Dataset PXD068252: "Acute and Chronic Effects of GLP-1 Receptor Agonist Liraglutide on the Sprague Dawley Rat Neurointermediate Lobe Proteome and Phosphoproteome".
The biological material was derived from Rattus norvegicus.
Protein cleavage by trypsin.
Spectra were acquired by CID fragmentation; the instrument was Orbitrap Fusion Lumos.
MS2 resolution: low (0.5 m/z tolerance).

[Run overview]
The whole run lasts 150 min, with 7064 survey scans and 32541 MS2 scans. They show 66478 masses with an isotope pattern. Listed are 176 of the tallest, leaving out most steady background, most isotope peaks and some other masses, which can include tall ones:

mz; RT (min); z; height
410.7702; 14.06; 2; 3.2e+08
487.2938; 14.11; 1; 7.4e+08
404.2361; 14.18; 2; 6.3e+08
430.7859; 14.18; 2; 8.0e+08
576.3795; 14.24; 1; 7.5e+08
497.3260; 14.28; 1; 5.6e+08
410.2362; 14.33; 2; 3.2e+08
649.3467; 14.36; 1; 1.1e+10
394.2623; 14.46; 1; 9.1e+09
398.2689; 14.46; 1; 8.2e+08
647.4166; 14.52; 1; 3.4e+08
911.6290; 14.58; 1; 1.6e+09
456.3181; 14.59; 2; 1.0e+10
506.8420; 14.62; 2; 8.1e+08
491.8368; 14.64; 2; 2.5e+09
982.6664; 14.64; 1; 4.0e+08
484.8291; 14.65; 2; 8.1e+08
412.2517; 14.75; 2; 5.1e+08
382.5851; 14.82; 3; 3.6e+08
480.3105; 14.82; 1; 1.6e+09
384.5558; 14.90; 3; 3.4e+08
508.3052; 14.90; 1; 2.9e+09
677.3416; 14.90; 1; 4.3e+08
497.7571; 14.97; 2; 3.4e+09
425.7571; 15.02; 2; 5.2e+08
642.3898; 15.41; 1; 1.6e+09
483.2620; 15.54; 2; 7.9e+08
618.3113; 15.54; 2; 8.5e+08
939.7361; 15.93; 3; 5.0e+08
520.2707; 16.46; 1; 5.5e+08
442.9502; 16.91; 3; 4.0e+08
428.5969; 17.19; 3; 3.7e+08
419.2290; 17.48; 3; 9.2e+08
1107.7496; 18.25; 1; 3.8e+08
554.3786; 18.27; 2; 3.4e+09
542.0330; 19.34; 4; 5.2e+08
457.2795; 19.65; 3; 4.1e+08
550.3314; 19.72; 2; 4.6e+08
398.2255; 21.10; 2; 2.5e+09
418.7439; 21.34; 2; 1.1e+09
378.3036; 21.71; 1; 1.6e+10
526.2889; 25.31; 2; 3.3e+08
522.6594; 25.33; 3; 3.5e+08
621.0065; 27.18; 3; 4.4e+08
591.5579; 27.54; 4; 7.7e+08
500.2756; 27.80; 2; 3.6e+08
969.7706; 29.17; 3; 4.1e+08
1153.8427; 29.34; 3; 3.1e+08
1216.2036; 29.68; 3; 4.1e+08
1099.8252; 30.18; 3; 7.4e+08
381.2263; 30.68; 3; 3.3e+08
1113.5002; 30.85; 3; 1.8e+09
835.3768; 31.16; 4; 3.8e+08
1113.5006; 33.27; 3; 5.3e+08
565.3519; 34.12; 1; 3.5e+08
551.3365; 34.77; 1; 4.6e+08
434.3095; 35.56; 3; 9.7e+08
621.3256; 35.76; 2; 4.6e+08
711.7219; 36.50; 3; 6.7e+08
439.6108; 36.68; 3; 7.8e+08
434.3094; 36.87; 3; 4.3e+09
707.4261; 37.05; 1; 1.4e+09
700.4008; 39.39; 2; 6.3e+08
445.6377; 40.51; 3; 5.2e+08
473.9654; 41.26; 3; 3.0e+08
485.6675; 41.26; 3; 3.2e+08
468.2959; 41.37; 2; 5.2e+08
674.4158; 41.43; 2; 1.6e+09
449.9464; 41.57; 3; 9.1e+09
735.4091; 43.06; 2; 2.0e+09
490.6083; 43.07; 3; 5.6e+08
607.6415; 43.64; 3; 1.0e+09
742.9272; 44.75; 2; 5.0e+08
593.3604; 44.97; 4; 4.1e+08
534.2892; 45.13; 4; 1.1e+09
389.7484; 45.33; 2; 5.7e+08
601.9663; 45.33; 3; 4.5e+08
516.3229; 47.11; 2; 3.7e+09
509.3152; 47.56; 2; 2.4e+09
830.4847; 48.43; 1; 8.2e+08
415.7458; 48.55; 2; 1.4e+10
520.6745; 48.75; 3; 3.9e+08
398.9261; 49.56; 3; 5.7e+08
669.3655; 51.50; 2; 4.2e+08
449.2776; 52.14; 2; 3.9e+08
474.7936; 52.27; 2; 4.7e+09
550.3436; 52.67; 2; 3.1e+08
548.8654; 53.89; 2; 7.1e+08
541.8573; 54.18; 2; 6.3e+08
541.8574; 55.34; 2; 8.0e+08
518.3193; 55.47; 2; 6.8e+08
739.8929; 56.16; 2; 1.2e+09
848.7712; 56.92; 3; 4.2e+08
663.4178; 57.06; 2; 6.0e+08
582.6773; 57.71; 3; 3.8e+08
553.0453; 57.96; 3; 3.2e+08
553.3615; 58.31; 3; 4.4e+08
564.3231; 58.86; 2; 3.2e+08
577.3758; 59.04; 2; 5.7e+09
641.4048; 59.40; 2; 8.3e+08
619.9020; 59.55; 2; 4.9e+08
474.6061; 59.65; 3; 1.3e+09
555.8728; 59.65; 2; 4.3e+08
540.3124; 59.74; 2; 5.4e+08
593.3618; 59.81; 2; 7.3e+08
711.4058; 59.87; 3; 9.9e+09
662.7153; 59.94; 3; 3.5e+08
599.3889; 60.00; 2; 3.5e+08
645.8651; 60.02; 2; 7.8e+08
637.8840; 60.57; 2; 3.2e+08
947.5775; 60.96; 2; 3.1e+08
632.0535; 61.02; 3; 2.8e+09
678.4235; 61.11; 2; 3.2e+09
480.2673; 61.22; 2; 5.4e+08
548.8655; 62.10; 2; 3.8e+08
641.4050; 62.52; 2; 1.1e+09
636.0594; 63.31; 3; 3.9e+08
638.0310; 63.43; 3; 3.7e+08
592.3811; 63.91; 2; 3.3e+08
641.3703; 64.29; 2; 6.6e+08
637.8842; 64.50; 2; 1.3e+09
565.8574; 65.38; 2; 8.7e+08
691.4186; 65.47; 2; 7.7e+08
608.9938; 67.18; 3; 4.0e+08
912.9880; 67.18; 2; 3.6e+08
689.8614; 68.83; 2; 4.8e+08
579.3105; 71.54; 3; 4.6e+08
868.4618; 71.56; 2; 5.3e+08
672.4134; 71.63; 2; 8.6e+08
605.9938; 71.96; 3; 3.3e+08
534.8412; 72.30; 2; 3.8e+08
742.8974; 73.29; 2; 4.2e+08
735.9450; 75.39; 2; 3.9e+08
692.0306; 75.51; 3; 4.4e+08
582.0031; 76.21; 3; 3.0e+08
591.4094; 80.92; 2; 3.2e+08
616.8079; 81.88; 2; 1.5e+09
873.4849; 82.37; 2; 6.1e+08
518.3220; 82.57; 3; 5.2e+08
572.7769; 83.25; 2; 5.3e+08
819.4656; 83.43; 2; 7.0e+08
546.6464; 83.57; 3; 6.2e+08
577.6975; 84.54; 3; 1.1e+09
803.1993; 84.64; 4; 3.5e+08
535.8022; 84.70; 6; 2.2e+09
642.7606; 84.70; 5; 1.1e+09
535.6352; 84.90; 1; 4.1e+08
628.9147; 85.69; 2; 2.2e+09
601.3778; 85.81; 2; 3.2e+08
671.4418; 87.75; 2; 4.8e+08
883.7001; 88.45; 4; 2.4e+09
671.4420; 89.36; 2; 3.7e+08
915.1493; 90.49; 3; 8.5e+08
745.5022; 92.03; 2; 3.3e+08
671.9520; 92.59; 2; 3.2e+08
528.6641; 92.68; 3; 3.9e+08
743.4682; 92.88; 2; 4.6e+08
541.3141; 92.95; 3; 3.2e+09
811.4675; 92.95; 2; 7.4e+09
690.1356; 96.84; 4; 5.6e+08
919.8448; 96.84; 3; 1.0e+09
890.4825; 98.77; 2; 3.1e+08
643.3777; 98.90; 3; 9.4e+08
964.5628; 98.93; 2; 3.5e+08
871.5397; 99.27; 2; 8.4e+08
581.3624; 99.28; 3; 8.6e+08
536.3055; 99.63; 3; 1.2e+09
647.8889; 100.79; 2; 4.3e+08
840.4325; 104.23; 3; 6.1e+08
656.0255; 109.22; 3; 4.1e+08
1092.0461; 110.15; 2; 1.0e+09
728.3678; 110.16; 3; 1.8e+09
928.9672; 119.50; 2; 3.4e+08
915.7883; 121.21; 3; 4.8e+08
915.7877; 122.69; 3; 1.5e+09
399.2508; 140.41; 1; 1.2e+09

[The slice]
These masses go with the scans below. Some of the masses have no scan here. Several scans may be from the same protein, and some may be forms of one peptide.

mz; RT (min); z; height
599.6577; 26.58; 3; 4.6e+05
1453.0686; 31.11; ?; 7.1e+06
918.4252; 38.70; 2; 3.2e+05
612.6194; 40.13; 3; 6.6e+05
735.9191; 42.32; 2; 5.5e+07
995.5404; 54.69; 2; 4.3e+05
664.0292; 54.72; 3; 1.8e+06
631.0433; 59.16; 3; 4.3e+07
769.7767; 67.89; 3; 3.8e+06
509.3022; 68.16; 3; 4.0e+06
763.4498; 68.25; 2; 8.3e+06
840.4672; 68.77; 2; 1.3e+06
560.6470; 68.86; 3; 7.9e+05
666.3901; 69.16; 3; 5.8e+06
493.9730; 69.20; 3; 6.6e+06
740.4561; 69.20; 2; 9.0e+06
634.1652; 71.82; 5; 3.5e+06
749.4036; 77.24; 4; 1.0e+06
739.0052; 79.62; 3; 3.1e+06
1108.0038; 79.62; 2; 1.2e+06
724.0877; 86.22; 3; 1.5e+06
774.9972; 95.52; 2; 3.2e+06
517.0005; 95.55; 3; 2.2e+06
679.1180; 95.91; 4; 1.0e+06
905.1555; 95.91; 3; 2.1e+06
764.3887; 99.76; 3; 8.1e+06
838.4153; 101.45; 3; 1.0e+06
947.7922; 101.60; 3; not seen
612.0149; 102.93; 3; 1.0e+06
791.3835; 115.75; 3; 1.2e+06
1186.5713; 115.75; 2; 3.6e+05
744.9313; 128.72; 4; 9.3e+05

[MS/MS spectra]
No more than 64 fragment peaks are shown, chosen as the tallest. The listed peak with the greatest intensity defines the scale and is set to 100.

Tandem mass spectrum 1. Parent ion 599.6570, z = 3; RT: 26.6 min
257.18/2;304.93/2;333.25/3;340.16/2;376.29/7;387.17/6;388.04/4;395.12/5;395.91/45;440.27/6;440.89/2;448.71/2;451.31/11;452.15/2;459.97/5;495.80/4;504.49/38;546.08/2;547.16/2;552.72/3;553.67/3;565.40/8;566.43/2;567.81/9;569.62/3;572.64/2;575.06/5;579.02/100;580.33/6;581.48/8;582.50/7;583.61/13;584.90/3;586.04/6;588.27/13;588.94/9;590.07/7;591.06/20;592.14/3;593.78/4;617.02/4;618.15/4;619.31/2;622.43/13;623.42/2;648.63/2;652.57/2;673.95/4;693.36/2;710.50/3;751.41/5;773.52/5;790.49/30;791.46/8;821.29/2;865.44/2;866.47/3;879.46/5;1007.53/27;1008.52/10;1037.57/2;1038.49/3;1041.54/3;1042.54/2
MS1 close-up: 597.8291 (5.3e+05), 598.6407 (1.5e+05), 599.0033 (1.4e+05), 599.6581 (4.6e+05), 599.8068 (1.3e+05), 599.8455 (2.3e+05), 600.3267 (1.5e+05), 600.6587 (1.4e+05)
Annotation:
y1 +K(+304.21): 451.31
y2 +N: 565.40
y3 +G: 622.43
y4 +A: 693.36
y5 +P: 790.49
y5++: 395.91
y6++ +Q: 459.97
b1 +(+304.21)-A: 376.29
b4 +SQC(+57.02): 751.41
b5 +Q: 879.46
b5++: 440.27
b6 +Q: 1007.53
b6++: 504.49
b8++ +PA: 588.27
b10++ +GN: 673.95
y1 13C: 452.15
y2 13C: 566.43
y3 13C: 623.42
y5 13C: 791.46
b6 13C: 1008.52
Possible identities: {"(+304.21)-ASQC(+57.02)QQPAGNK(+304.21)": "99%"}
Protein: Adenylyl cyclase-associated protein 1 (Cap1, Q08163)

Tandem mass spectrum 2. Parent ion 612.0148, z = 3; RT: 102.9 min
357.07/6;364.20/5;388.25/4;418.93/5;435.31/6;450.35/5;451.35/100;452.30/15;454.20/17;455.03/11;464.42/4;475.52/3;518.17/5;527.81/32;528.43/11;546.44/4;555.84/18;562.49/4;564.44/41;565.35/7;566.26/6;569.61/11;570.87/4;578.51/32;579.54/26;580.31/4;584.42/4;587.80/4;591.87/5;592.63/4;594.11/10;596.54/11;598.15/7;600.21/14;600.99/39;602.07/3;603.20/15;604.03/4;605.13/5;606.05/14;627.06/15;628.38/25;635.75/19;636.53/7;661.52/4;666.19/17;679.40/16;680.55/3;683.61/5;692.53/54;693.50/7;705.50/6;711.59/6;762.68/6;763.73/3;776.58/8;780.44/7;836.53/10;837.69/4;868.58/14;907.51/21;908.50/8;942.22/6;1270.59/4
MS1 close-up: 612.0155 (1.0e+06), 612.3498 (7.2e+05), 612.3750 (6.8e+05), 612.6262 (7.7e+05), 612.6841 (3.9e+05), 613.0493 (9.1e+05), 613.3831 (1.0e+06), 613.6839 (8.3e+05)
Annotation: none
Possible identities: not identified

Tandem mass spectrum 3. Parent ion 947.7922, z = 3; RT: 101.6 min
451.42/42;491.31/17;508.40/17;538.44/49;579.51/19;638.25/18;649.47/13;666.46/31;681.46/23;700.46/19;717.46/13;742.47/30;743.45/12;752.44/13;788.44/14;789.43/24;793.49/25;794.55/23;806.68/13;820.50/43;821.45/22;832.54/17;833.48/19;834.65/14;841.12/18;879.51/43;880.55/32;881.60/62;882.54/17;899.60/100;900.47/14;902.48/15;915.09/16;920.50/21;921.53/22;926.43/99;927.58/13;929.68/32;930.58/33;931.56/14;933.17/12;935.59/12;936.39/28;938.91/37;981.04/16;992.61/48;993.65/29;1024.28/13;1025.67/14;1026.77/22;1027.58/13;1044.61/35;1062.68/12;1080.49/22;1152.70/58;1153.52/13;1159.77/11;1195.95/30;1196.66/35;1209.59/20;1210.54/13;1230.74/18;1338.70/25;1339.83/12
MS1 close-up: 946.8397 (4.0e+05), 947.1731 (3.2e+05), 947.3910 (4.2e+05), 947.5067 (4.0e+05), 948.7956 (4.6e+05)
Annotation:
y1 +K(+304.21): 451.42
y2 +S: 538.44
y3 +Q: 666.46
y4 +Q: 794.55
y5 +S: 881.60
y6 +Y: 1044.61
y10++: 752.44
b4: 793.49
b8: 1209.59
b9 +E: 1338.70
b13++: 899.60
b14++ +Y: 981.04
b17++ +SQQ: 1152.70
y3-NH3: 649.47
y5 13C: 882.54
b8 13C: 1210.54
b9 13C: 1339.83
Possible identities: {"(+304.21)-EDIMSSLEESENEYSQQSK(+304.21)": "99%"}
Protein: Similar to 9230105E10Rik protein (Trim5, F7FKX1)

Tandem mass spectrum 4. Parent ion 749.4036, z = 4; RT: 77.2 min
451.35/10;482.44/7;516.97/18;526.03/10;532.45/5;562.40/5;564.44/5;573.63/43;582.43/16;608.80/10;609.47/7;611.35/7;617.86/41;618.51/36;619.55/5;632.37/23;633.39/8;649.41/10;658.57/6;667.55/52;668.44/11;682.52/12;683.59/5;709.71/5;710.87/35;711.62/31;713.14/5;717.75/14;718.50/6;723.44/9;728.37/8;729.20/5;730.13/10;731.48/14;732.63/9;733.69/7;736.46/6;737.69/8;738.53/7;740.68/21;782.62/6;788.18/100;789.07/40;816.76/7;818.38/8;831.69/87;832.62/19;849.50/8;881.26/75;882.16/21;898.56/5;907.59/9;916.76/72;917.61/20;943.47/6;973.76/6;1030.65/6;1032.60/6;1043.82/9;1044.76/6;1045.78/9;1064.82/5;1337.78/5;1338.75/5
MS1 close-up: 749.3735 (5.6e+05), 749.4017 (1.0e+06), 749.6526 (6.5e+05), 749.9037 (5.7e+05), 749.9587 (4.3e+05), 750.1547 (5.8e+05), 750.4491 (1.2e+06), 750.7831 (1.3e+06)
Annotation:
y5: 632.37
y9++: 682.52
y11++ +PN: 788.18
y12++ +S: 831.69
y13++ +V: 881.26
y14++ +A: 916.76
b3 +(+304.21)-AGE: 562.40
b4 +S: 649.41
b5 +S: 736.46
b6 +L: 849.50
b11++: 617.86
b12++ +V: 667.55
b13++ +S: 710.87
y14-H2O++: 907.59
b9-H2O: 1032.60
y5 13C: 633.39
Possible identities: {"(+304.21)-AGESSLGGSLAVSPNPSDK(+304.21)PMTQR": "99%"}
Protein: Membrane protein FAM174A (Fam174a, Q5FVQ7)

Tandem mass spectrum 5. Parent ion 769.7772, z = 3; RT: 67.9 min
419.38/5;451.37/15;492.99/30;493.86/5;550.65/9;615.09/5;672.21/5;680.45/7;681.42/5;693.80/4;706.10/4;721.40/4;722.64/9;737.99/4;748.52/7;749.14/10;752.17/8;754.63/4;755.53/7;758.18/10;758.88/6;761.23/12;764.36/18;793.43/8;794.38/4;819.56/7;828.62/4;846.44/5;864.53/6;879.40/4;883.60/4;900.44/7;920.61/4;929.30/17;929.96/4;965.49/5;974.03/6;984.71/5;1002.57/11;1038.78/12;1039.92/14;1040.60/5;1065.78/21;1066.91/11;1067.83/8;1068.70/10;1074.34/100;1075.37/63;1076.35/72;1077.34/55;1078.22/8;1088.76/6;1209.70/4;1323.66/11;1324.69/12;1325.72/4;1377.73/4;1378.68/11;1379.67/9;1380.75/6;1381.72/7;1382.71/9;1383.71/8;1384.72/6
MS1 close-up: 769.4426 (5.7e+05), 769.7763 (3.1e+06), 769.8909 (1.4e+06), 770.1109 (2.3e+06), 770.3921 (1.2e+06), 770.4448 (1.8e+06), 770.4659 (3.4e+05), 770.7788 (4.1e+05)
Annotation:
y1 +K(+304.21): 451.37
y2 +K(+304.21): 883.60
y3 +T: 984.71
y3++: 492.99
y4++ +D: 550.65
y7++ +TNE: 722.64
y8++ +A: 758.18
b4: 680.45
b5 +I: 793.43
b6 +A: 864.53
b7 +T: 965.49
b10 +NED: 1323.66
b12++ +TK(+304.21): 929.30
y8-H2O++: 749.14
b6-H2O: 846.44
b5 13C: 794.38
Possible identities: {"(+304.21)-GFGNIATNEDTK(+304.21)K(+304.21)": "99%"}
Protein: Fibrinogen beta chain (Fgb, P14480)

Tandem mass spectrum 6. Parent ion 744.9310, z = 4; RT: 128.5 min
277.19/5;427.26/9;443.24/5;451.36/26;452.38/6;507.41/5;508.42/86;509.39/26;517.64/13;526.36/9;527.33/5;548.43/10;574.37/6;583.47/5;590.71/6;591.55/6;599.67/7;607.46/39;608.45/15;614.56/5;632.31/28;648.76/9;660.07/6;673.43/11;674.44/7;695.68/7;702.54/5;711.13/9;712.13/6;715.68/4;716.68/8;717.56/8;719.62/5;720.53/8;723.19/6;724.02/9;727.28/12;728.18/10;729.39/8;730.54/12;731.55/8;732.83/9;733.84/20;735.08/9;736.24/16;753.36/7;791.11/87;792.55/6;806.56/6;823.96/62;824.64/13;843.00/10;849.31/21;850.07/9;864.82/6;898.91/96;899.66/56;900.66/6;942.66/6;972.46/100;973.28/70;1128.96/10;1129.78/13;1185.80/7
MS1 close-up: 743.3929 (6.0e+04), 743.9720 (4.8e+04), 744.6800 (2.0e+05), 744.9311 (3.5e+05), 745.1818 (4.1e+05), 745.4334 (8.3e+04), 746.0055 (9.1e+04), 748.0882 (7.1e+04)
Annotation: none
Possible identities: unassigned

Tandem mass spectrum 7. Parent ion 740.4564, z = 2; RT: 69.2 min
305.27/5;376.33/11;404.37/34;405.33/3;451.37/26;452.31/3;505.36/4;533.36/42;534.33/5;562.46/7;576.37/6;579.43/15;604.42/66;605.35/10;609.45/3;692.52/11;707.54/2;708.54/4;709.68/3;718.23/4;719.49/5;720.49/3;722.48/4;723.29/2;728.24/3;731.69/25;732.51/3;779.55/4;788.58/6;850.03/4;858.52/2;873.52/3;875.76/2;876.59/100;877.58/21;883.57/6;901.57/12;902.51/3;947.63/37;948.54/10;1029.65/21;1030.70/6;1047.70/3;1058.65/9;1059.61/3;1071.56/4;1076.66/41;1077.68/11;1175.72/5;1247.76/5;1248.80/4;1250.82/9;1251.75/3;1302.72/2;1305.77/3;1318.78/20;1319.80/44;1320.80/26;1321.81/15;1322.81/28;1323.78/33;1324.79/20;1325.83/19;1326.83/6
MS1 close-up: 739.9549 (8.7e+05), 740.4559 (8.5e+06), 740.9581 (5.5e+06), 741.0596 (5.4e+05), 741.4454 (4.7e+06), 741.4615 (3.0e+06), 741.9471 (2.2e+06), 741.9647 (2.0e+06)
Annotation:
y1 +K(+304.21): 451.37
y2 +Q: 579.43
y3 +L: 692.52
y4 +S: 779.55
y5 +P: 876.59
y6 +A: 947.63
y7 +E: 1076.66
b1 +(+304.21)-V: 404.37
b2 +E: 533.36
b3 +A: 604.42
b5 +PS: 788.58
b6 +L: 901.57
b7 +Q: 1029.65
y2-NH3: 562.46
y5-H2O: 858.52
y7-H2O: 1058.65
b6-H2O: 883.57
a1: 376.33
a2: 505.36
a3: 576.37
parent-H2O++: 731.69
b1 13C: 405.33
y1 13C: 452.31
b2 13C: 534.33
b3 13C: 605.35
y5 13C: 877.58
b6 13C: 902.51
y6 13C: 948.54
b7 13C: 1030.70
y7 13C: 1077.68
Possible identities: {"(+304.21)-VEAPSLQK(+304.21)": "99%"}
Protein: G protein-regulated inducer of neurite outgrowth 1 (Gprin1, A0A8I6AJM0)

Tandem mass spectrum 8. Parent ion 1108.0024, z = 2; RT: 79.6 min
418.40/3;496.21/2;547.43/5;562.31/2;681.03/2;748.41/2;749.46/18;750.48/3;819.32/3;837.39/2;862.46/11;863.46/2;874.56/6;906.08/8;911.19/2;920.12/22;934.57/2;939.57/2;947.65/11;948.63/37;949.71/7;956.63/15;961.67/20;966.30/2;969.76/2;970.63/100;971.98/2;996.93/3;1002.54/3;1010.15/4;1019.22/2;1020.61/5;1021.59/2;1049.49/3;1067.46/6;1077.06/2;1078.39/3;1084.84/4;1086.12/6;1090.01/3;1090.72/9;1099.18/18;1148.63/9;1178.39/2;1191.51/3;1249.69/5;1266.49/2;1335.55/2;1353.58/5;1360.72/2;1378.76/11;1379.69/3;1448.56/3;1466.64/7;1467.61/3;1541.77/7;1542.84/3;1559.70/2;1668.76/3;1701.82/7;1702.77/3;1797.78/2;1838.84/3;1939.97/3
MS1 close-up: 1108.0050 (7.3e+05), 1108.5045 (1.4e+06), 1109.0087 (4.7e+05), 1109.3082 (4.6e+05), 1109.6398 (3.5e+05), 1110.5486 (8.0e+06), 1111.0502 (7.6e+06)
Annotation:
y6: 837.39
y7 +E: 966.30
y8 +T: 1067.46
y10 +AQ: 1266.49
y11 +S: 1353.58
y12 +I: 1466.64
y14 +SD: 1668.76
y15 +E: 1797.78
b1 +(+304.21)-L: 418.40
b2 +E: 547.43
b4 +SD: 749.46
b5 +I: 862.46
b7 +SA: 1020.61
b8 +Q: 1148.63
b9 +T: 1249.69
b10 +E: 1378.76
b11 +Y: 1541.77
b12 +C(+57.02): 1701.82
b13 +H: 1838.84
b13++: 920.12
b14 +T: 1939.97
b14++: 970.63
y4-H2O: 496.21
y6-H2O: 819.32
y8-H2O: 1049.49
y11-H2O: 1335.55
y12-H2O: 1448.56
b7-H2O: 1002.54
b10-H2O: 1360.72
b14-H2O++: 961.67
parent-H2O++: 1099.18
b4 13C: 750.48
b5 13C: 863.46
b7 13C: 1021.59
b10 13C: 1379.69
y12 13C: 1467.61
b11 13C: 1542.84
b12 13C: 1702.77
Possible identities: {"(+304.21)-LESDISAQTEYC(+57.02)HTPC(+57.02)": "99%"}
Protein: Fibrinogen beta chain (Fgb, P14480)

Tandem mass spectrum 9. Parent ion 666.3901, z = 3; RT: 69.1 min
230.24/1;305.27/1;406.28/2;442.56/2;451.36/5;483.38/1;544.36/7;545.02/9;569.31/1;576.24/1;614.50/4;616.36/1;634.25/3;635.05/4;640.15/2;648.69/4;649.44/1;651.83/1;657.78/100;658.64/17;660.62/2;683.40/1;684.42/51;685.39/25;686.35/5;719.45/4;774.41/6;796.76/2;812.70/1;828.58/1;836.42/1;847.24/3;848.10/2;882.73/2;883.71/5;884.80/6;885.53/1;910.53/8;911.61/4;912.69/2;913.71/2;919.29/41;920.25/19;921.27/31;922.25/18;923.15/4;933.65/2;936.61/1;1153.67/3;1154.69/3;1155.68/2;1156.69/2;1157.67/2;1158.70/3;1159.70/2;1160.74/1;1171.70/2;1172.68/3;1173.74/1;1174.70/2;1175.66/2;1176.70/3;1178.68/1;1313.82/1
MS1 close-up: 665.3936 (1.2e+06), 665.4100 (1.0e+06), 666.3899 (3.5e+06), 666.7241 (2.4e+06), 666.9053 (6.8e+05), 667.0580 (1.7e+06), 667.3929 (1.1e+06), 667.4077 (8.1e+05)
Annotation:
y1 +K(+304.21): 451.36
y2 +K(+304.21): 883.71
y2++: 442.56
y4++ +GF: 544.36
y6 +PE: 1313.82
y6++: 657.78
y8++ +YD: 796.76
b1 +(+304.21)-T: 406.28
b3 +YD: 684.42
b5 +PE: 910.53
b3 13C: 685.39
b5 13C: 911.61
Possible identities: {"(+304.21)-TYDPEGFK(+304.21)K(+304.21)": "99%"}
Protein: Diphosphoinositol polyphosphate phosphohydrolase 3-alpha (Nudt11, D3ZYH3)

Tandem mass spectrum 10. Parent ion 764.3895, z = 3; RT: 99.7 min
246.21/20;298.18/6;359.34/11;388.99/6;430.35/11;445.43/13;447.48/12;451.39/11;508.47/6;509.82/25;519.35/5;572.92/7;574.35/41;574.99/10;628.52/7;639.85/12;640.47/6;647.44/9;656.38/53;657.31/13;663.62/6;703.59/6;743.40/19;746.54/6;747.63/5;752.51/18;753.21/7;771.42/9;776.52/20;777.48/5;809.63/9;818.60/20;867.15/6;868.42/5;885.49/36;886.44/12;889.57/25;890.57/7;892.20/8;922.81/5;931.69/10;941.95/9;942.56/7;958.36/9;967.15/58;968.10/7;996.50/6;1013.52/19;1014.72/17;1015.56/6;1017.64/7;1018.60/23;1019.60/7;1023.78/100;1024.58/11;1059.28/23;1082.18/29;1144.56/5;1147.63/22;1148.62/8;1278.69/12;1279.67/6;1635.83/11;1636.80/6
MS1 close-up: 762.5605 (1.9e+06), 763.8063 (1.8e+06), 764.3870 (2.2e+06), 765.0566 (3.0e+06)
Annotation:
y2 +AR: 246.21
y3 +I: 359.34
y4 +A: 430.35
y6 +PE: 656.38
y7 +D: 771.42
y8 +N: 885.49
y9 +Q: 1013.52
y10 +M: 1144.56
y10++: 572.92
b2 +(+304.21)-TL: 519.35
b3 +Q: 647.44
b4 +E: 776.52
b5 +L: 889.57
b5++: 445.43
b6 +E: 1018.60
b6++: 509.82
b7 +E: 1147.63
b7++: 574.35
b8 +M: 1278.69
b8++: 639.85
b11 +QND: 1635.83
b11++: 818.60
b12++ +P: 867.15
b13++ +E: 931.69
b14++ +A: 967.15
b15++ +I: 1023.78
b16++ +A: 1059.28
y8-NH3: 868.42
y9-NH3: 996.50
y11-H2O++: 628.52
b11-H2O++: 809.63
y6 13C: 657.31
b4 13C: 777.48
y8 13C: 886.44
b5 13C: 890.57
b6 13C: 1019.60
b7 13C: 1148.62
b8 13C: 1279.67
b11 13C: 1636.80
Possible identities: {"(+304.21)-TLQELEEMQNDPEAIAR": "99%"}
Protein: Vacuolar protein sorting 37C (Yeast) (Predicted) (Vps37c, M0R461)

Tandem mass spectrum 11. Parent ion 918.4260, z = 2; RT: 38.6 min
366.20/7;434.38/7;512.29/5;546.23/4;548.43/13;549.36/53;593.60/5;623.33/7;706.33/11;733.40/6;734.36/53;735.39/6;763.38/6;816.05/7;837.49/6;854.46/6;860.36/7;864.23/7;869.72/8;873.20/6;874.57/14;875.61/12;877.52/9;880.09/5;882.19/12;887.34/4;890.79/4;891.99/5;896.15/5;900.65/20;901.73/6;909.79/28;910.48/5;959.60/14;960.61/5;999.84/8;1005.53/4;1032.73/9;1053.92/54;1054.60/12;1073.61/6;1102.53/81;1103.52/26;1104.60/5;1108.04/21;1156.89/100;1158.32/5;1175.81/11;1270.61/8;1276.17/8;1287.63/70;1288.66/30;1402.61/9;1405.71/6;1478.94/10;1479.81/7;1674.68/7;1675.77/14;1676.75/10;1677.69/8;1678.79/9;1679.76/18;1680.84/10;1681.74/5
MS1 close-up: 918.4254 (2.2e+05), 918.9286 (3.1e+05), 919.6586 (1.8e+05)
Annotation:
y4: 546.23
y6 +C(+57.02)G: 763.38
y7 +N: 877.52
y8 +Q: 1005.53
y9 +P: 1102.53
y11 +GQ: 1287.63
y12 +N(+0.98): 1402.61
b1 +(+304.21)-E: 434.38
b2 +N(+0.98): 549.36
b4 +GQ: 734.36
b6 +PQ: 959.60
b7 +N: 1073.61
y7-NH3: 860.36
y11-NH3: 1270.61
a4: 706.33
parent-H2O++: 909.79
b4 13C: 735.39
b6 13C: 960.61
y9 13C: 1103.52
y11 13C: 1288.66
Possible identities: {"(+304.21)-EN(+0.98)GQPQNC(+57.02)GGQWR": "98%"}
Protein: Filaggrin-2 (FLG2, Q5D862, Homo sapiens), a common contaminant

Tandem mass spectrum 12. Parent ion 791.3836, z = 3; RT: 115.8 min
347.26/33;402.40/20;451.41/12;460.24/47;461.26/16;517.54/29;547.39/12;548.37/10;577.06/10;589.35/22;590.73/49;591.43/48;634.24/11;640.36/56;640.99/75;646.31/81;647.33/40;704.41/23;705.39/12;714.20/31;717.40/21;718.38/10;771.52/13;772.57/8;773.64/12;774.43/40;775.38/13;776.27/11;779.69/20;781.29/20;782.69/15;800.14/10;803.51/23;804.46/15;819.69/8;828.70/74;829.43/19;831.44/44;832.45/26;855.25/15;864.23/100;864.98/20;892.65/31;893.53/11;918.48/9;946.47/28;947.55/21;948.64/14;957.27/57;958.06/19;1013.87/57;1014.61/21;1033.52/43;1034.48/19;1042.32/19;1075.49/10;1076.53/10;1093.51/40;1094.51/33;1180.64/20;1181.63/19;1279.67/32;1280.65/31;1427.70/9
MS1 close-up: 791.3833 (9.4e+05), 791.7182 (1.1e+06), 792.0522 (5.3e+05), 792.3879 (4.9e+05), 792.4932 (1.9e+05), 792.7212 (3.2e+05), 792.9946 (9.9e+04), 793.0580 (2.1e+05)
Annotation:
y3 +GDR: 347.26
y4 +I: 460.24
y5 +E: 589.35
y6 +G: 646.31
y7 +A: 717.40
y8 +G: 774.43
y9 +G: 831.44
y10 +D: 946.47
y11 +F: 1093.51
y11++: 547.39
b3 +(+304.21)-DGN: 591.43
b4 +L: 704.41
b5 +V: 803.51
b5++: 402.40
b6 +D: 918.48
b7 +D: 1033.52
b8 +F: 1180.64
b9 +V: 1279.67
b10++ +F: 714.20
b11++ +D: 771.52
b12++ +G: 800.14
b13++ +G: 828.70
b14++ +A: 864.23
b15++ +G: 892.65
b16++ +E: 957.27
b17++ +I: 1013.87
b18++ +G: 1042.32
y11-H2O: 1075.49
b13-H2O++: 819.69
y4 13C: 461.26
y6 13C: 647.33
b4 13C: 705.39
y7 13C: 718.38
y8 13C: 775.38
y9 13C: 832.45
y10 13C: 947.55
b7 13C: 1034.48
y11 13C: 1094.51
b8 13C: 1181.63
b9 13C: 1280.65
Possible identities: {"(+304.21)-DGNLVDDFVFDGGAGEIGDR": "99%"}
Protein: L-2-hydroxyglutarate dehydrogenase, mitochondrial (L2hgdh, D3ZVS2)

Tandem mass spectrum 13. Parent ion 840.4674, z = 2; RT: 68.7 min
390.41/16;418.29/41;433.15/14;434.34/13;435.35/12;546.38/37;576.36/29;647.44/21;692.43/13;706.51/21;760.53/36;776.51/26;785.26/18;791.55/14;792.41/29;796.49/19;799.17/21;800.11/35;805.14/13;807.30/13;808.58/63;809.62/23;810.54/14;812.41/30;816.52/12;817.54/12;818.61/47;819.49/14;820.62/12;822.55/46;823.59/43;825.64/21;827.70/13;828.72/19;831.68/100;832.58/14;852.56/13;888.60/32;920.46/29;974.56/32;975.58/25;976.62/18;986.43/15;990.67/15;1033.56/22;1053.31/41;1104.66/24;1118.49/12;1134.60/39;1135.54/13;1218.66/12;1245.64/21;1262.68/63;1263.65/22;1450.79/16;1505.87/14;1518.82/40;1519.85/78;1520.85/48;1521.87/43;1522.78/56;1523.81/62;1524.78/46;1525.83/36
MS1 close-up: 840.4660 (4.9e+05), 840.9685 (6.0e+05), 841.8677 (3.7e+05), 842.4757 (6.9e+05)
Annotation:
y5: 576.36
y7 +SE: 792.41
y8 +Q: 920.46
y9 +L: 1033.56
y10 +T: 1134.60
y11 +Q: 1262.68
b1 +(+304.21)-L: 418.29
b2 +Q: 546.38
b3 +T: 647.44
b4 +L: 760.53
b5 +Q: 888.60
b7 +SE: 1104.66
b8 +N: 1218.66
b11 +SSL: 1505.87
y11-NH3: 1245.64
a1: 390.41
parent-H2O++: 831.68
y10 13C: 1135.54
y11 13C: 1263.65
Possible identities: {"(+304.21)-LQTLQSENSSLR": "99%"}
Protein: ARF GTPase-activating protein GIT2 (Git2, Q66H91)

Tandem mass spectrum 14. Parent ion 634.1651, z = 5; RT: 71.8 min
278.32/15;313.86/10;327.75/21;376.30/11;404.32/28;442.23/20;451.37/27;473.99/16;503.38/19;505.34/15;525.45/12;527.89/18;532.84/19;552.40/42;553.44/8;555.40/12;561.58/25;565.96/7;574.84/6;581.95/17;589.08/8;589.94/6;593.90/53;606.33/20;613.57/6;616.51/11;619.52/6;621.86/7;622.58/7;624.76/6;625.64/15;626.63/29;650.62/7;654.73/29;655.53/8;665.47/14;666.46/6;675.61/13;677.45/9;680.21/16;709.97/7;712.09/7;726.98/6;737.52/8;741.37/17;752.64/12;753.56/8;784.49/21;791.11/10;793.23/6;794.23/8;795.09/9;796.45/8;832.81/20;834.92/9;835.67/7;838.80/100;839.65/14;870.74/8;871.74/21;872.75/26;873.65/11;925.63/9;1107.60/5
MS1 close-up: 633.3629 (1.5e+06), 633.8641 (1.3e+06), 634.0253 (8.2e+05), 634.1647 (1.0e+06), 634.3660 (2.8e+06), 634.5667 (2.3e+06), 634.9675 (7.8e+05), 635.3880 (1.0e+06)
Annotation:
y1 +K(+304.21): 451.37
y2 +T: 552.40
y3 +L: 665.47
y4 +M: 796.45
y5 +E: 925.63
y8++ +NK(+304.21)D: 794.23
y11+++ +SDK(+304.21): 741.37
y13+++ +YE: 838.80
y14+++ +V: 871.74
b1 +(+304.21)-H: 442.23
b2 +L: 555.40
b2++: 278.32
b3++ +V: 327.75
b5++ +YE: 473.99
b7++ +SD: 574.84
b8++ +K(+304.21): 791.11
b8+++: 527.89
b14+++: 872.75
y2 13C: 553.44
y3 13C: 666.46
Possible identities: {"(+304.21)-HLVYESDK(+304.21)NK(+304.21)DEMLTK(+304.21)": "99%"}
Protein: Reticulocalbin-1 (Rcn1, D3ZUB0)

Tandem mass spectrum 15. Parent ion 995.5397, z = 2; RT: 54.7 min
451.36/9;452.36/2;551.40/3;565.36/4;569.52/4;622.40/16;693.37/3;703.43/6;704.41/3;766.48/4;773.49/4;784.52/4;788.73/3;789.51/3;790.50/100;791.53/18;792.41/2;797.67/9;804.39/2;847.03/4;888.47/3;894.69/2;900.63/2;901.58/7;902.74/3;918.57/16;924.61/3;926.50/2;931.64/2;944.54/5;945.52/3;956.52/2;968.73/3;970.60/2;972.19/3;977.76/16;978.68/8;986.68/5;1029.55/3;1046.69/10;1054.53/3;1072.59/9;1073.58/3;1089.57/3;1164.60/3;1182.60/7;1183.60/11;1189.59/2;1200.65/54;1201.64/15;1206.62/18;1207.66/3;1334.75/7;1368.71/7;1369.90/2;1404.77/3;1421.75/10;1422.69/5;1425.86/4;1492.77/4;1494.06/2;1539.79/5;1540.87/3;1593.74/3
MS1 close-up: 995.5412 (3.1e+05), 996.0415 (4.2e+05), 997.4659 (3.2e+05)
Relative to scan 1, this peptide measures about 193.12 Da heavier. Recurring here: that scan's y1, y2, y3, y4 and y5. Moved by the same mass: that scan's b1 to 569.52 (b6 here), b4 to 944.54 (b9 here), b5 to 1072.59 (b10 here), b6 to 1200.65 (b11 here).
Annotation:
y1 +K(+304.21): 451.36
y2 +N: 565.36
y3 +G: 622.40
y4 +A: 693.37
y5 +P: 790.50
y6 +Q: 918.57
y7 +Q: 1046.69
y8 +C(+57.02): 1206.62
y9 +Q: 1334.75
y10 +S: 1421.75
y11 +A: 1492.77
y12 +T: 1593.74
y12++: 797.67
y13++ +V: 847.03
b6: 569.52
b8 +SQ: 784.52
b9 +C(+57.02): 944.54
b10 +Q: 1072.59
b11 +Q: 1200.65
b13 +PA: 1368.71
b14 +G: 1425.86
b15 +N: 1539.79
y5-NH3: 773.49
y6-H2O: 900.63
y6-NH3: 901.58
y7-NH3: 1029.55
y8-NH3: 1189.59
y10-NH3: 1404.77
b6-H2O: 551.40
b8-H2O: 766.48
b9-H2O: 926.50
b10-H2O: 1054.53
b11-H2O: 1182.60
b11-NH3: 1183.60
parent-H2O++: 986.68
y1 13C: 452.36
y5 13C: 791.53
y6-NH3 13C: 902.74
b9 13C: 945.52
b10 13C: 1073.58
b11 13C: 1201.64
y8 13C: 1207.66
b13 13C: 1369.90
y10 13C: 1422.69
b15 13C: 1540.87
Possible identities: {"ALLVTASQC(+57.02)QQPAGNK(+304.21)": "99%"}
Protein: Adenylyl cyclase-associated protein 1 (Cap1, Q08163)

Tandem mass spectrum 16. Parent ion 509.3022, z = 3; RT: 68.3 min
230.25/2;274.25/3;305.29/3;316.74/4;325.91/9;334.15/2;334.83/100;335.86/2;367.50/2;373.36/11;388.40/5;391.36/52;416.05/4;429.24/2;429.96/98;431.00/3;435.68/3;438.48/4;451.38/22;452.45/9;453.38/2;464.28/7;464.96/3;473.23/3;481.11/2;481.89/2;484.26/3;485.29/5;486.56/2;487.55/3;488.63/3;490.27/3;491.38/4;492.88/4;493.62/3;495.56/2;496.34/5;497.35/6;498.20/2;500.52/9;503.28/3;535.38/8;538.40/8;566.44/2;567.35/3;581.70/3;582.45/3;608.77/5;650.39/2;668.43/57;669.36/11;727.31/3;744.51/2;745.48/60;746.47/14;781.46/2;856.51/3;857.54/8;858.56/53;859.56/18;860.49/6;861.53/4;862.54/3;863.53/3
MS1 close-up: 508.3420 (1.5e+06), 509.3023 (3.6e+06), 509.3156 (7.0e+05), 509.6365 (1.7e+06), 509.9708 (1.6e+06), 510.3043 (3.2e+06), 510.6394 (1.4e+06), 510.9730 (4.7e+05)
Annotation:
y1 +K(+304.21): 451.38
y3 +C(+57.02)G: 668.43
y3++: 334.83
y4 +I: 781.46
y4++: 391.36
y6++ +PL: 496.34
b2 +(+304.21)-TE: 535.38
b4 +PL: 745.48
b4++: 373.36
b5 +I: 858.56
b5++: 429.96
y2-NH3: 491.38
y3-H2O: 650.39
y1 13C: 452.45
y3 13C: 669.36
b4 13C: 746.47
b5 13C: 859.56
Possible identities: {"(+304.21)-TEPLIC(+57.02)GK(+304.21)": "95%"}
Protein: G protein-regulated inducer of neurite outgrowth 1 (Gprin1, A0A8I6AJM0)

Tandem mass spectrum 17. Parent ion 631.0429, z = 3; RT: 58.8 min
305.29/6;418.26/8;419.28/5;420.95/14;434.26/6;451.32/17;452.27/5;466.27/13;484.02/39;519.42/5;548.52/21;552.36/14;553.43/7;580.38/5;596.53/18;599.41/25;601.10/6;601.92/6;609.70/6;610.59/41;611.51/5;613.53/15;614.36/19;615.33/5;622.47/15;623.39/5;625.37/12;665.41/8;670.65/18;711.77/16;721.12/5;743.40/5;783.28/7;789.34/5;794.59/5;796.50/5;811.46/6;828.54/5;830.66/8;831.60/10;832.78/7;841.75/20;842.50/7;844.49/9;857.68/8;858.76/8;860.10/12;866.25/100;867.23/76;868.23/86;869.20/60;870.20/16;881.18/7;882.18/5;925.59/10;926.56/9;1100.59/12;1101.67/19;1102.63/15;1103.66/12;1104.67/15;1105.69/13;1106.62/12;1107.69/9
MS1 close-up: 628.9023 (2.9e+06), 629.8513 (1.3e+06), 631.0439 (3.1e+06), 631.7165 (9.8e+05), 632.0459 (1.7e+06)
Against scan 14, the neutral mass is about 1275.68 Da lighter. Shared peaks include scan 14's y1, y2, y3, y4 and y5.
Annotation:
y1 +K(+304.21): 451.32
y2 +T: 552.36
y3 +L: 665.41
y4 +M: 796.50
y5 +E: 925.59
b3++ +(+304.21)-NK(+304.21)D: 484.02
b4++ +E: 548.52
b6++ +ML: 670.65
b7++ +T: 721.12
y1-NH3: 434.26
parent-H2O+++: 625.37
y1 13C: 452.27
Possible identities: {"(+304.21)-NK(+304.21)DEMLTK(+304.21)": "99%"}
Protein: Reticulocalbin-1 (Rcn1, D3ZUB0)

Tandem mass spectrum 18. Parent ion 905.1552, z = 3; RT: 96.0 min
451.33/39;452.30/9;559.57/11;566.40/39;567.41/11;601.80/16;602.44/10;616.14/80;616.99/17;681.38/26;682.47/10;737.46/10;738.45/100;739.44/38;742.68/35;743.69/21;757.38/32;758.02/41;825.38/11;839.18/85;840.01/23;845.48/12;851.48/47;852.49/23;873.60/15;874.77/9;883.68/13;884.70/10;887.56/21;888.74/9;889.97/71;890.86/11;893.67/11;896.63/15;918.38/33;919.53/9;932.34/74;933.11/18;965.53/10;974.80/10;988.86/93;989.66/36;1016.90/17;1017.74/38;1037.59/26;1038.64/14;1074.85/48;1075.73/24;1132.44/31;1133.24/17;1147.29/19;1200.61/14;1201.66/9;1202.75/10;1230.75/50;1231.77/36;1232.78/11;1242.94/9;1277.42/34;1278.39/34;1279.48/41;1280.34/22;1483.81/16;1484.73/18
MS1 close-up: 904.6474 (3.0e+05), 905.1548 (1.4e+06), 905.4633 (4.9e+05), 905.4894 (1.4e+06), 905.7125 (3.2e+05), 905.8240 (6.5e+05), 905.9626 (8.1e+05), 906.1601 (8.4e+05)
Annotation:
y1 +K(+304.21): 451.33
y2 +D: 566.40
y3 +N(+0.98): 681.38
y4 +G: 738.45
y5 +L: 851.48
y6 +W: 1037.59
y7 +Y: 1200.61
y10 +PGE: 1483.81
y10++: 742.68
b1 +(+304.21)-K(+304.21): 737.46
b4++ +YC(+57.02)G: 559.57
b5 +L: 1230.75
b5++: 616.14
b8++ +PGE: 757.38
b9++ +Y: 839.18
b10++ +W: 932.34
b13++ +LGN(+0.98): 1074.85
b14++ +D: 1132.44
b2-NH3: 883.68
a5: 1202.75
b11++ or y14++: 988.86
y1 13C: 452.30
y2 13C: 567.41
y3 13C: 682.47
y4 13C: 739.44
y5 13C: 852.49
y6 13C: 1038.64
y7 13C: 1201.66
b5 13C: 1231.77
y10 13C: 1484.73
Possible identities: {"(+304.21)-K(+304.21)YC(+57.02)GLPGEYWLGN(+0.98)DK(+304.21)": "99%"}
Protein: Fibrinogen beta chain (Fgb, P14480)

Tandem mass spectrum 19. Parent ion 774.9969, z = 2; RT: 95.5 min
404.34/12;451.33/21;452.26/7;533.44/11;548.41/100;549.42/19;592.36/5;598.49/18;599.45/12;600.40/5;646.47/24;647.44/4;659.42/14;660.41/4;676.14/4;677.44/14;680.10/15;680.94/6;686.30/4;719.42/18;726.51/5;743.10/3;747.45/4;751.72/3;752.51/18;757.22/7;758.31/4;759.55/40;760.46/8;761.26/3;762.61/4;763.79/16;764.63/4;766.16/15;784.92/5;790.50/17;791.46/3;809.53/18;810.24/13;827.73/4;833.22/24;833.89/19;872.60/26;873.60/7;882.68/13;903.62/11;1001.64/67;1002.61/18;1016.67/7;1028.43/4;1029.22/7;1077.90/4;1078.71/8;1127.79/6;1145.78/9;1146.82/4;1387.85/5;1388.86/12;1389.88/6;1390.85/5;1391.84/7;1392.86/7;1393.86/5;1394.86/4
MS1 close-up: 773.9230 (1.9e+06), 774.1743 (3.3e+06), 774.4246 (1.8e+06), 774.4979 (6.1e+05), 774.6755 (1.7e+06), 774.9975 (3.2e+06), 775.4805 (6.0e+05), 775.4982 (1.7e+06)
Annotation:
y1 +K(+304.21): 451.33
y2 +P: 548.41
y3 +E: 677.44
y4 +L: 790.50
y5 +I: 903.62
y6 +L: 1016.67
y7 +E: 1145.78
b1 +(+304.21)-V: 404.34
b2 +E: 533.44
b3 +L: 646.47
b4 +I: 759.55
b5 +L: 872.60
b6 +E: 1001.64
y3-H2O: 659.42
y7-H2O: 1127.79
parent-H2O++: 766.16
y1 13C: 452.26
y2 13C: 549.42
b3 13C: 647.44
b4 13C: 760.46
y4 13C: 791.46
b5 13C: 873.60
b6 13C: 1002.61
y7 13C: 1146.82
Possible identities: {"(+304.21)-VELILEPK(+304.21)": "99%"}
Protein: WASH complex subunit 2 (Washc2, Q80X08)

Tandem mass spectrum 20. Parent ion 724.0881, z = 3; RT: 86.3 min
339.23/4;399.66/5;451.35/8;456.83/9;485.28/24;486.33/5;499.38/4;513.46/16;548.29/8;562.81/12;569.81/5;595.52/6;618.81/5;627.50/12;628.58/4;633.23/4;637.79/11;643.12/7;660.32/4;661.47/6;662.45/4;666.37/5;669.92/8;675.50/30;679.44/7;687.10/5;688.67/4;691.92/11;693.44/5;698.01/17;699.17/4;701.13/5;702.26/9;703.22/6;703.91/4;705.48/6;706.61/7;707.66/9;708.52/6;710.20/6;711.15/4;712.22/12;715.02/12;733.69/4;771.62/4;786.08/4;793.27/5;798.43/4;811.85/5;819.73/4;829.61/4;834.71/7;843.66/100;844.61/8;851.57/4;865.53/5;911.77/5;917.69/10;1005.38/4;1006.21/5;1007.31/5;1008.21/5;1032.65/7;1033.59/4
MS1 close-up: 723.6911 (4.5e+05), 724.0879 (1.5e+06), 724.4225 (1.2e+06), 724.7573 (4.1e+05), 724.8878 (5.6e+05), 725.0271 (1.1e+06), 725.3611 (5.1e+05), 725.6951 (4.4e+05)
Annotation:
y4: 485.28
y5 +K(+304.21): 917.69
y6 +D: 1032.65
b2 +(+304.21)-NE: 548.29
b3 +L: 661.47
b4 +H: 798.43
b5++ +N: 456.83
b6++ +L: 513.46
b8++ +LD: 627.50
b9++ +K(+304.21): 843.66
b9+++: 562.81
b11+++ +PQ: 637.79
b12+++ +L: 675.50
y4 13C: 486.33
y6 13C: 1033.59
Possible identities: {"(+304.21)-NELHNLLDK(+304.21)PQLQ": "99%"}
Protein: ADP-ribosylation factor-like protein 8B (Arl8b, Q66HA6)

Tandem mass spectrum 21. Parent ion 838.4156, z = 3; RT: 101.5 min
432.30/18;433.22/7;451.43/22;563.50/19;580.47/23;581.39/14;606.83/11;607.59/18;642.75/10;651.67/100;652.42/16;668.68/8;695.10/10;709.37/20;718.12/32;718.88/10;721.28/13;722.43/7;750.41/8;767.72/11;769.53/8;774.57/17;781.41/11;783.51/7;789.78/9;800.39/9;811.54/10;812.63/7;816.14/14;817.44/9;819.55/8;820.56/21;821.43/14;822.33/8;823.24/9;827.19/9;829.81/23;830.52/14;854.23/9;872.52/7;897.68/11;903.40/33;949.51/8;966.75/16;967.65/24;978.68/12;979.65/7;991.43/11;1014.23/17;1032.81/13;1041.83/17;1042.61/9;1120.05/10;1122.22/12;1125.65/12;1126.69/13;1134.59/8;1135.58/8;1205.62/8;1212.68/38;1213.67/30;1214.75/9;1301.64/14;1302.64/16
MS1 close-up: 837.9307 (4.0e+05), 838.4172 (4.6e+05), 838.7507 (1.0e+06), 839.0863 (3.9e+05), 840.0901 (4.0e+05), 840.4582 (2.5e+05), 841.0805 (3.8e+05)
Annotation:
y3 +C(+57.02)PR: 432.30
y6 +SAM: 721.28
y7 +V: 820.56
y8 +E: 949.51
y12: 1301.64
y12++: 651.67
b5: 750.41
b7 +LD: 978.68
b8 +F: 1125.65
b9 +S: 1212.68
b18++: 1041.83
b18-H2O++: 1032.81
y13++ or b11-H2O++: 695.10
y3 13C: 433.22
y6 13C: 722.43
y7 13C: 821.43
b7 13C: 979.65
b9 13C: 1213.67
Possible identities: {"(+304.21)-LSSSALDFSPPGTEVSAMC(+57.02)PR": "90%"}
Protein: C-type lectin domain family 14 member A (Clec14a, F7FMP6)

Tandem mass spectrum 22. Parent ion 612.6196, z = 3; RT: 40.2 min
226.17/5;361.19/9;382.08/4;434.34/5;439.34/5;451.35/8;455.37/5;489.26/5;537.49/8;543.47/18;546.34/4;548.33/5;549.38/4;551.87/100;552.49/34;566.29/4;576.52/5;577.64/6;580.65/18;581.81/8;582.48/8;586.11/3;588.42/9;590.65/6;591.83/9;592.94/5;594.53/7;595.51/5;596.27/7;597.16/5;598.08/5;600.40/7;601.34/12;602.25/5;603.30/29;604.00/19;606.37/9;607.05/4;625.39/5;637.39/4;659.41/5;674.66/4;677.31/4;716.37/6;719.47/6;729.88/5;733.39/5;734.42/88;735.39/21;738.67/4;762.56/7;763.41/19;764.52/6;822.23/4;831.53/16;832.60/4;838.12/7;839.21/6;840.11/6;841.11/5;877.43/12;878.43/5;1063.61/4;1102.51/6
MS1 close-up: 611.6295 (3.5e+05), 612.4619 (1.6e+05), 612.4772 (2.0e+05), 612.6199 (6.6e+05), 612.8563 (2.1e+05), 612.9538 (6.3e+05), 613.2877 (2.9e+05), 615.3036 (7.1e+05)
Same neutral mass as scan 11, in a different charge state, but 2 min later. Shared peaks include that scan's b1, b4, y4, y6, y7 and y9.
Annotation:
y2 +WR: 361.19
y3 +Q: 489.26
y4 +G: 546.34
y5 +G: 603.30
y6 +C(+57.02): 763.41
y7 +N: 877.43
y7++: 439.34
y9 +PQ: 1102.51
y9++: 551.87
b1 +(+304.21)-E: 434.34
b3 +N(+0.98)G: 606.37
b4 +Q: 734.42
b7++ +PQN: 537.49
y9-NH3++: 543.47
b3-H2O: 588.42
b4-H2O: 716.37
b5 or b12++: 831.53
b4 13C: 735.39
y6 13C: 764.52
y7 13C: 878.43
Possible identities: {"(+304.21)-EN(+0.98)GQPQNC(+57.02)GGQWR": "95%"}
Protein: Filaggrin-2 (FLG2, Q5D862, Homo sapiens), a common contaminant

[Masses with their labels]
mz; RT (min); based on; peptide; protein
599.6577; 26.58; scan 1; (+304.21)-ASQC(+57.02)QQPAGNK(+304.21); Cap1
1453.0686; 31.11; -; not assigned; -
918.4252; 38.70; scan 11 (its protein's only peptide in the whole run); (+304.21)-EN(+0.98)GQPQNC(+57.02)GGQWR; FLG2 of Homo sapiens, a contaminant (rests on one peptide)
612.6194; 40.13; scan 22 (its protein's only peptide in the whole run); (+304.21)-EN(+0.98)GQPQNC(+57.02)GGQWR; FLG2 of Homo sapiens, a contaminant (rests on one peptide)
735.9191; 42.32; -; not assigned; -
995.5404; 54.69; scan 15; ALLVTASQC(+57.02)QQPAGNK(+304.21); Cap1
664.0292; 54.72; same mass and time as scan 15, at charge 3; ALLVTASQC(+57.02)QQPAGNK(+304.21); Cap1
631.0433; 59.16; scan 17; (+304.21)-NK(+304.21)DEMLTK(+304.21); Rcn1
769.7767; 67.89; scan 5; (+304.21)-GFGNIATNEDTK(+304.21)K(+304.21); Fgb
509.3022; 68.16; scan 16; (+304.21)-TEPLIC(+57.02)GK(+304.21); Gprin1
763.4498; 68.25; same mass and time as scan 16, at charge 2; (+304.21)-TEPLIC(+57.02)GK(+304.21); Gprin1
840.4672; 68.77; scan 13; (+304.21)-LQTLQSENSSLR; Git2
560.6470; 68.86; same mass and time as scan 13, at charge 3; (+304.21)-LQTLQSENSSLR; Git2
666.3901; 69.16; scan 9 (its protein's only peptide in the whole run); (+304.21)-TYDPEGFK(+304.21)K(+304.21); Nudt11 (rests on one peptide)
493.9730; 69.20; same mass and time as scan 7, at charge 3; (+304.21)-VEAPSLQK(+304.21); Gprin1
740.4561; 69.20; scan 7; (+304.21)-VEAPSLQK(+304.21); Gprin1
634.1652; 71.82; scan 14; (+304.21)-HLVYESDK(+304.21)NK(+304.21)DEMLTK(+304.21); Rcn1
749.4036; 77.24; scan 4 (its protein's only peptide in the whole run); (+304.21)-AGESSLGGSLAVSPNPSDK(+304.21)PMTQR; Fam174a (rests on one peptide)
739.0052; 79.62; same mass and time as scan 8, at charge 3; (+304.21)-LESDISAQTEYC(+57.02)HTPC(+57.02); Fgb
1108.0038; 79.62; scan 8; (+304.21)-LESDISAQTEYC(+57.02)HTPC(+57.02); Fgb
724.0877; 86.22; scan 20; (+304.21)-NELHNLLDK(+304.21)PQLQ; Arl8b
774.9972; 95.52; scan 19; (+304.21)-VELILEPK(+304.21); Washc2
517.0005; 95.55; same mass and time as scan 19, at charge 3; (+304.21)-VELILEPK(+304.21); Washc2
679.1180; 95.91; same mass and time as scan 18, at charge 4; (+304.21)-K(+304.21)YC(+57.02)GLPGEYWLGN(+0.98)DK(+304.21); Fgb
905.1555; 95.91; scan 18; (+304.21)-K(+304.21)YC(+57.02)GLPGEYWLGN(+0.98)DK(+304.21); Fgb
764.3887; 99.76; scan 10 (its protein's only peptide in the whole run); (+304.21)-TLQELEEMQNDPEAIAR; Vps37c (rests on one peptide)
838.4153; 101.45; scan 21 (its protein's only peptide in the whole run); (+304.21)-LSSSALDFSPPGTEVSAMC(+57.02)PR; Clec14a (rests on one peptide)
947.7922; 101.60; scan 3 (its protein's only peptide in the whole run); (+304.21)-EDIMSSLEESENEYSQQSK(+304.21); Trim5 (rests on one peptide)
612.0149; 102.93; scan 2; not assigned; -
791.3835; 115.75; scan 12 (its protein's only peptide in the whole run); (+304.21)-DGNLVDDFVFDGGAGEIGDR; L2hgdh (rests on one peptide)
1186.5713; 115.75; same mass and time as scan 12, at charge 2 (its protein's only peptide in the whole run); (+304.21)-DGNLVDDFVFDGGAGEIGDR; L2hgdh (rests on one peptide)
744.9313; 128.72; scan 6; not assigned; -

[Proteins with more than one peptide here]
- Scans 1 and 15: 2 peptides of Adenylyl cyclase-associated protein 1 (Cap1, Q08163). These scans cover residues 84-99 of its 474 residues.
- Scans 5, 8 and 18: 3 peptides of Fibrinogen beta chain (Fgb, P14480). These scans cover residues 200-215 and 290-316 of its 479 residues.
- Scans 7 and 16: 2 peptides of G protein-regulated inducer of neurite outgrowth 1 (Gprin1, A0A8I6AJM0). These scans cover residues 132-139 and 562-569 of its 914 residues.
- Scans 14 and 17: 2 peptides of Reticulocalbin-1 (Rcn1, D3ZUB0). These scans cover residues 281-296 of its 325 residues.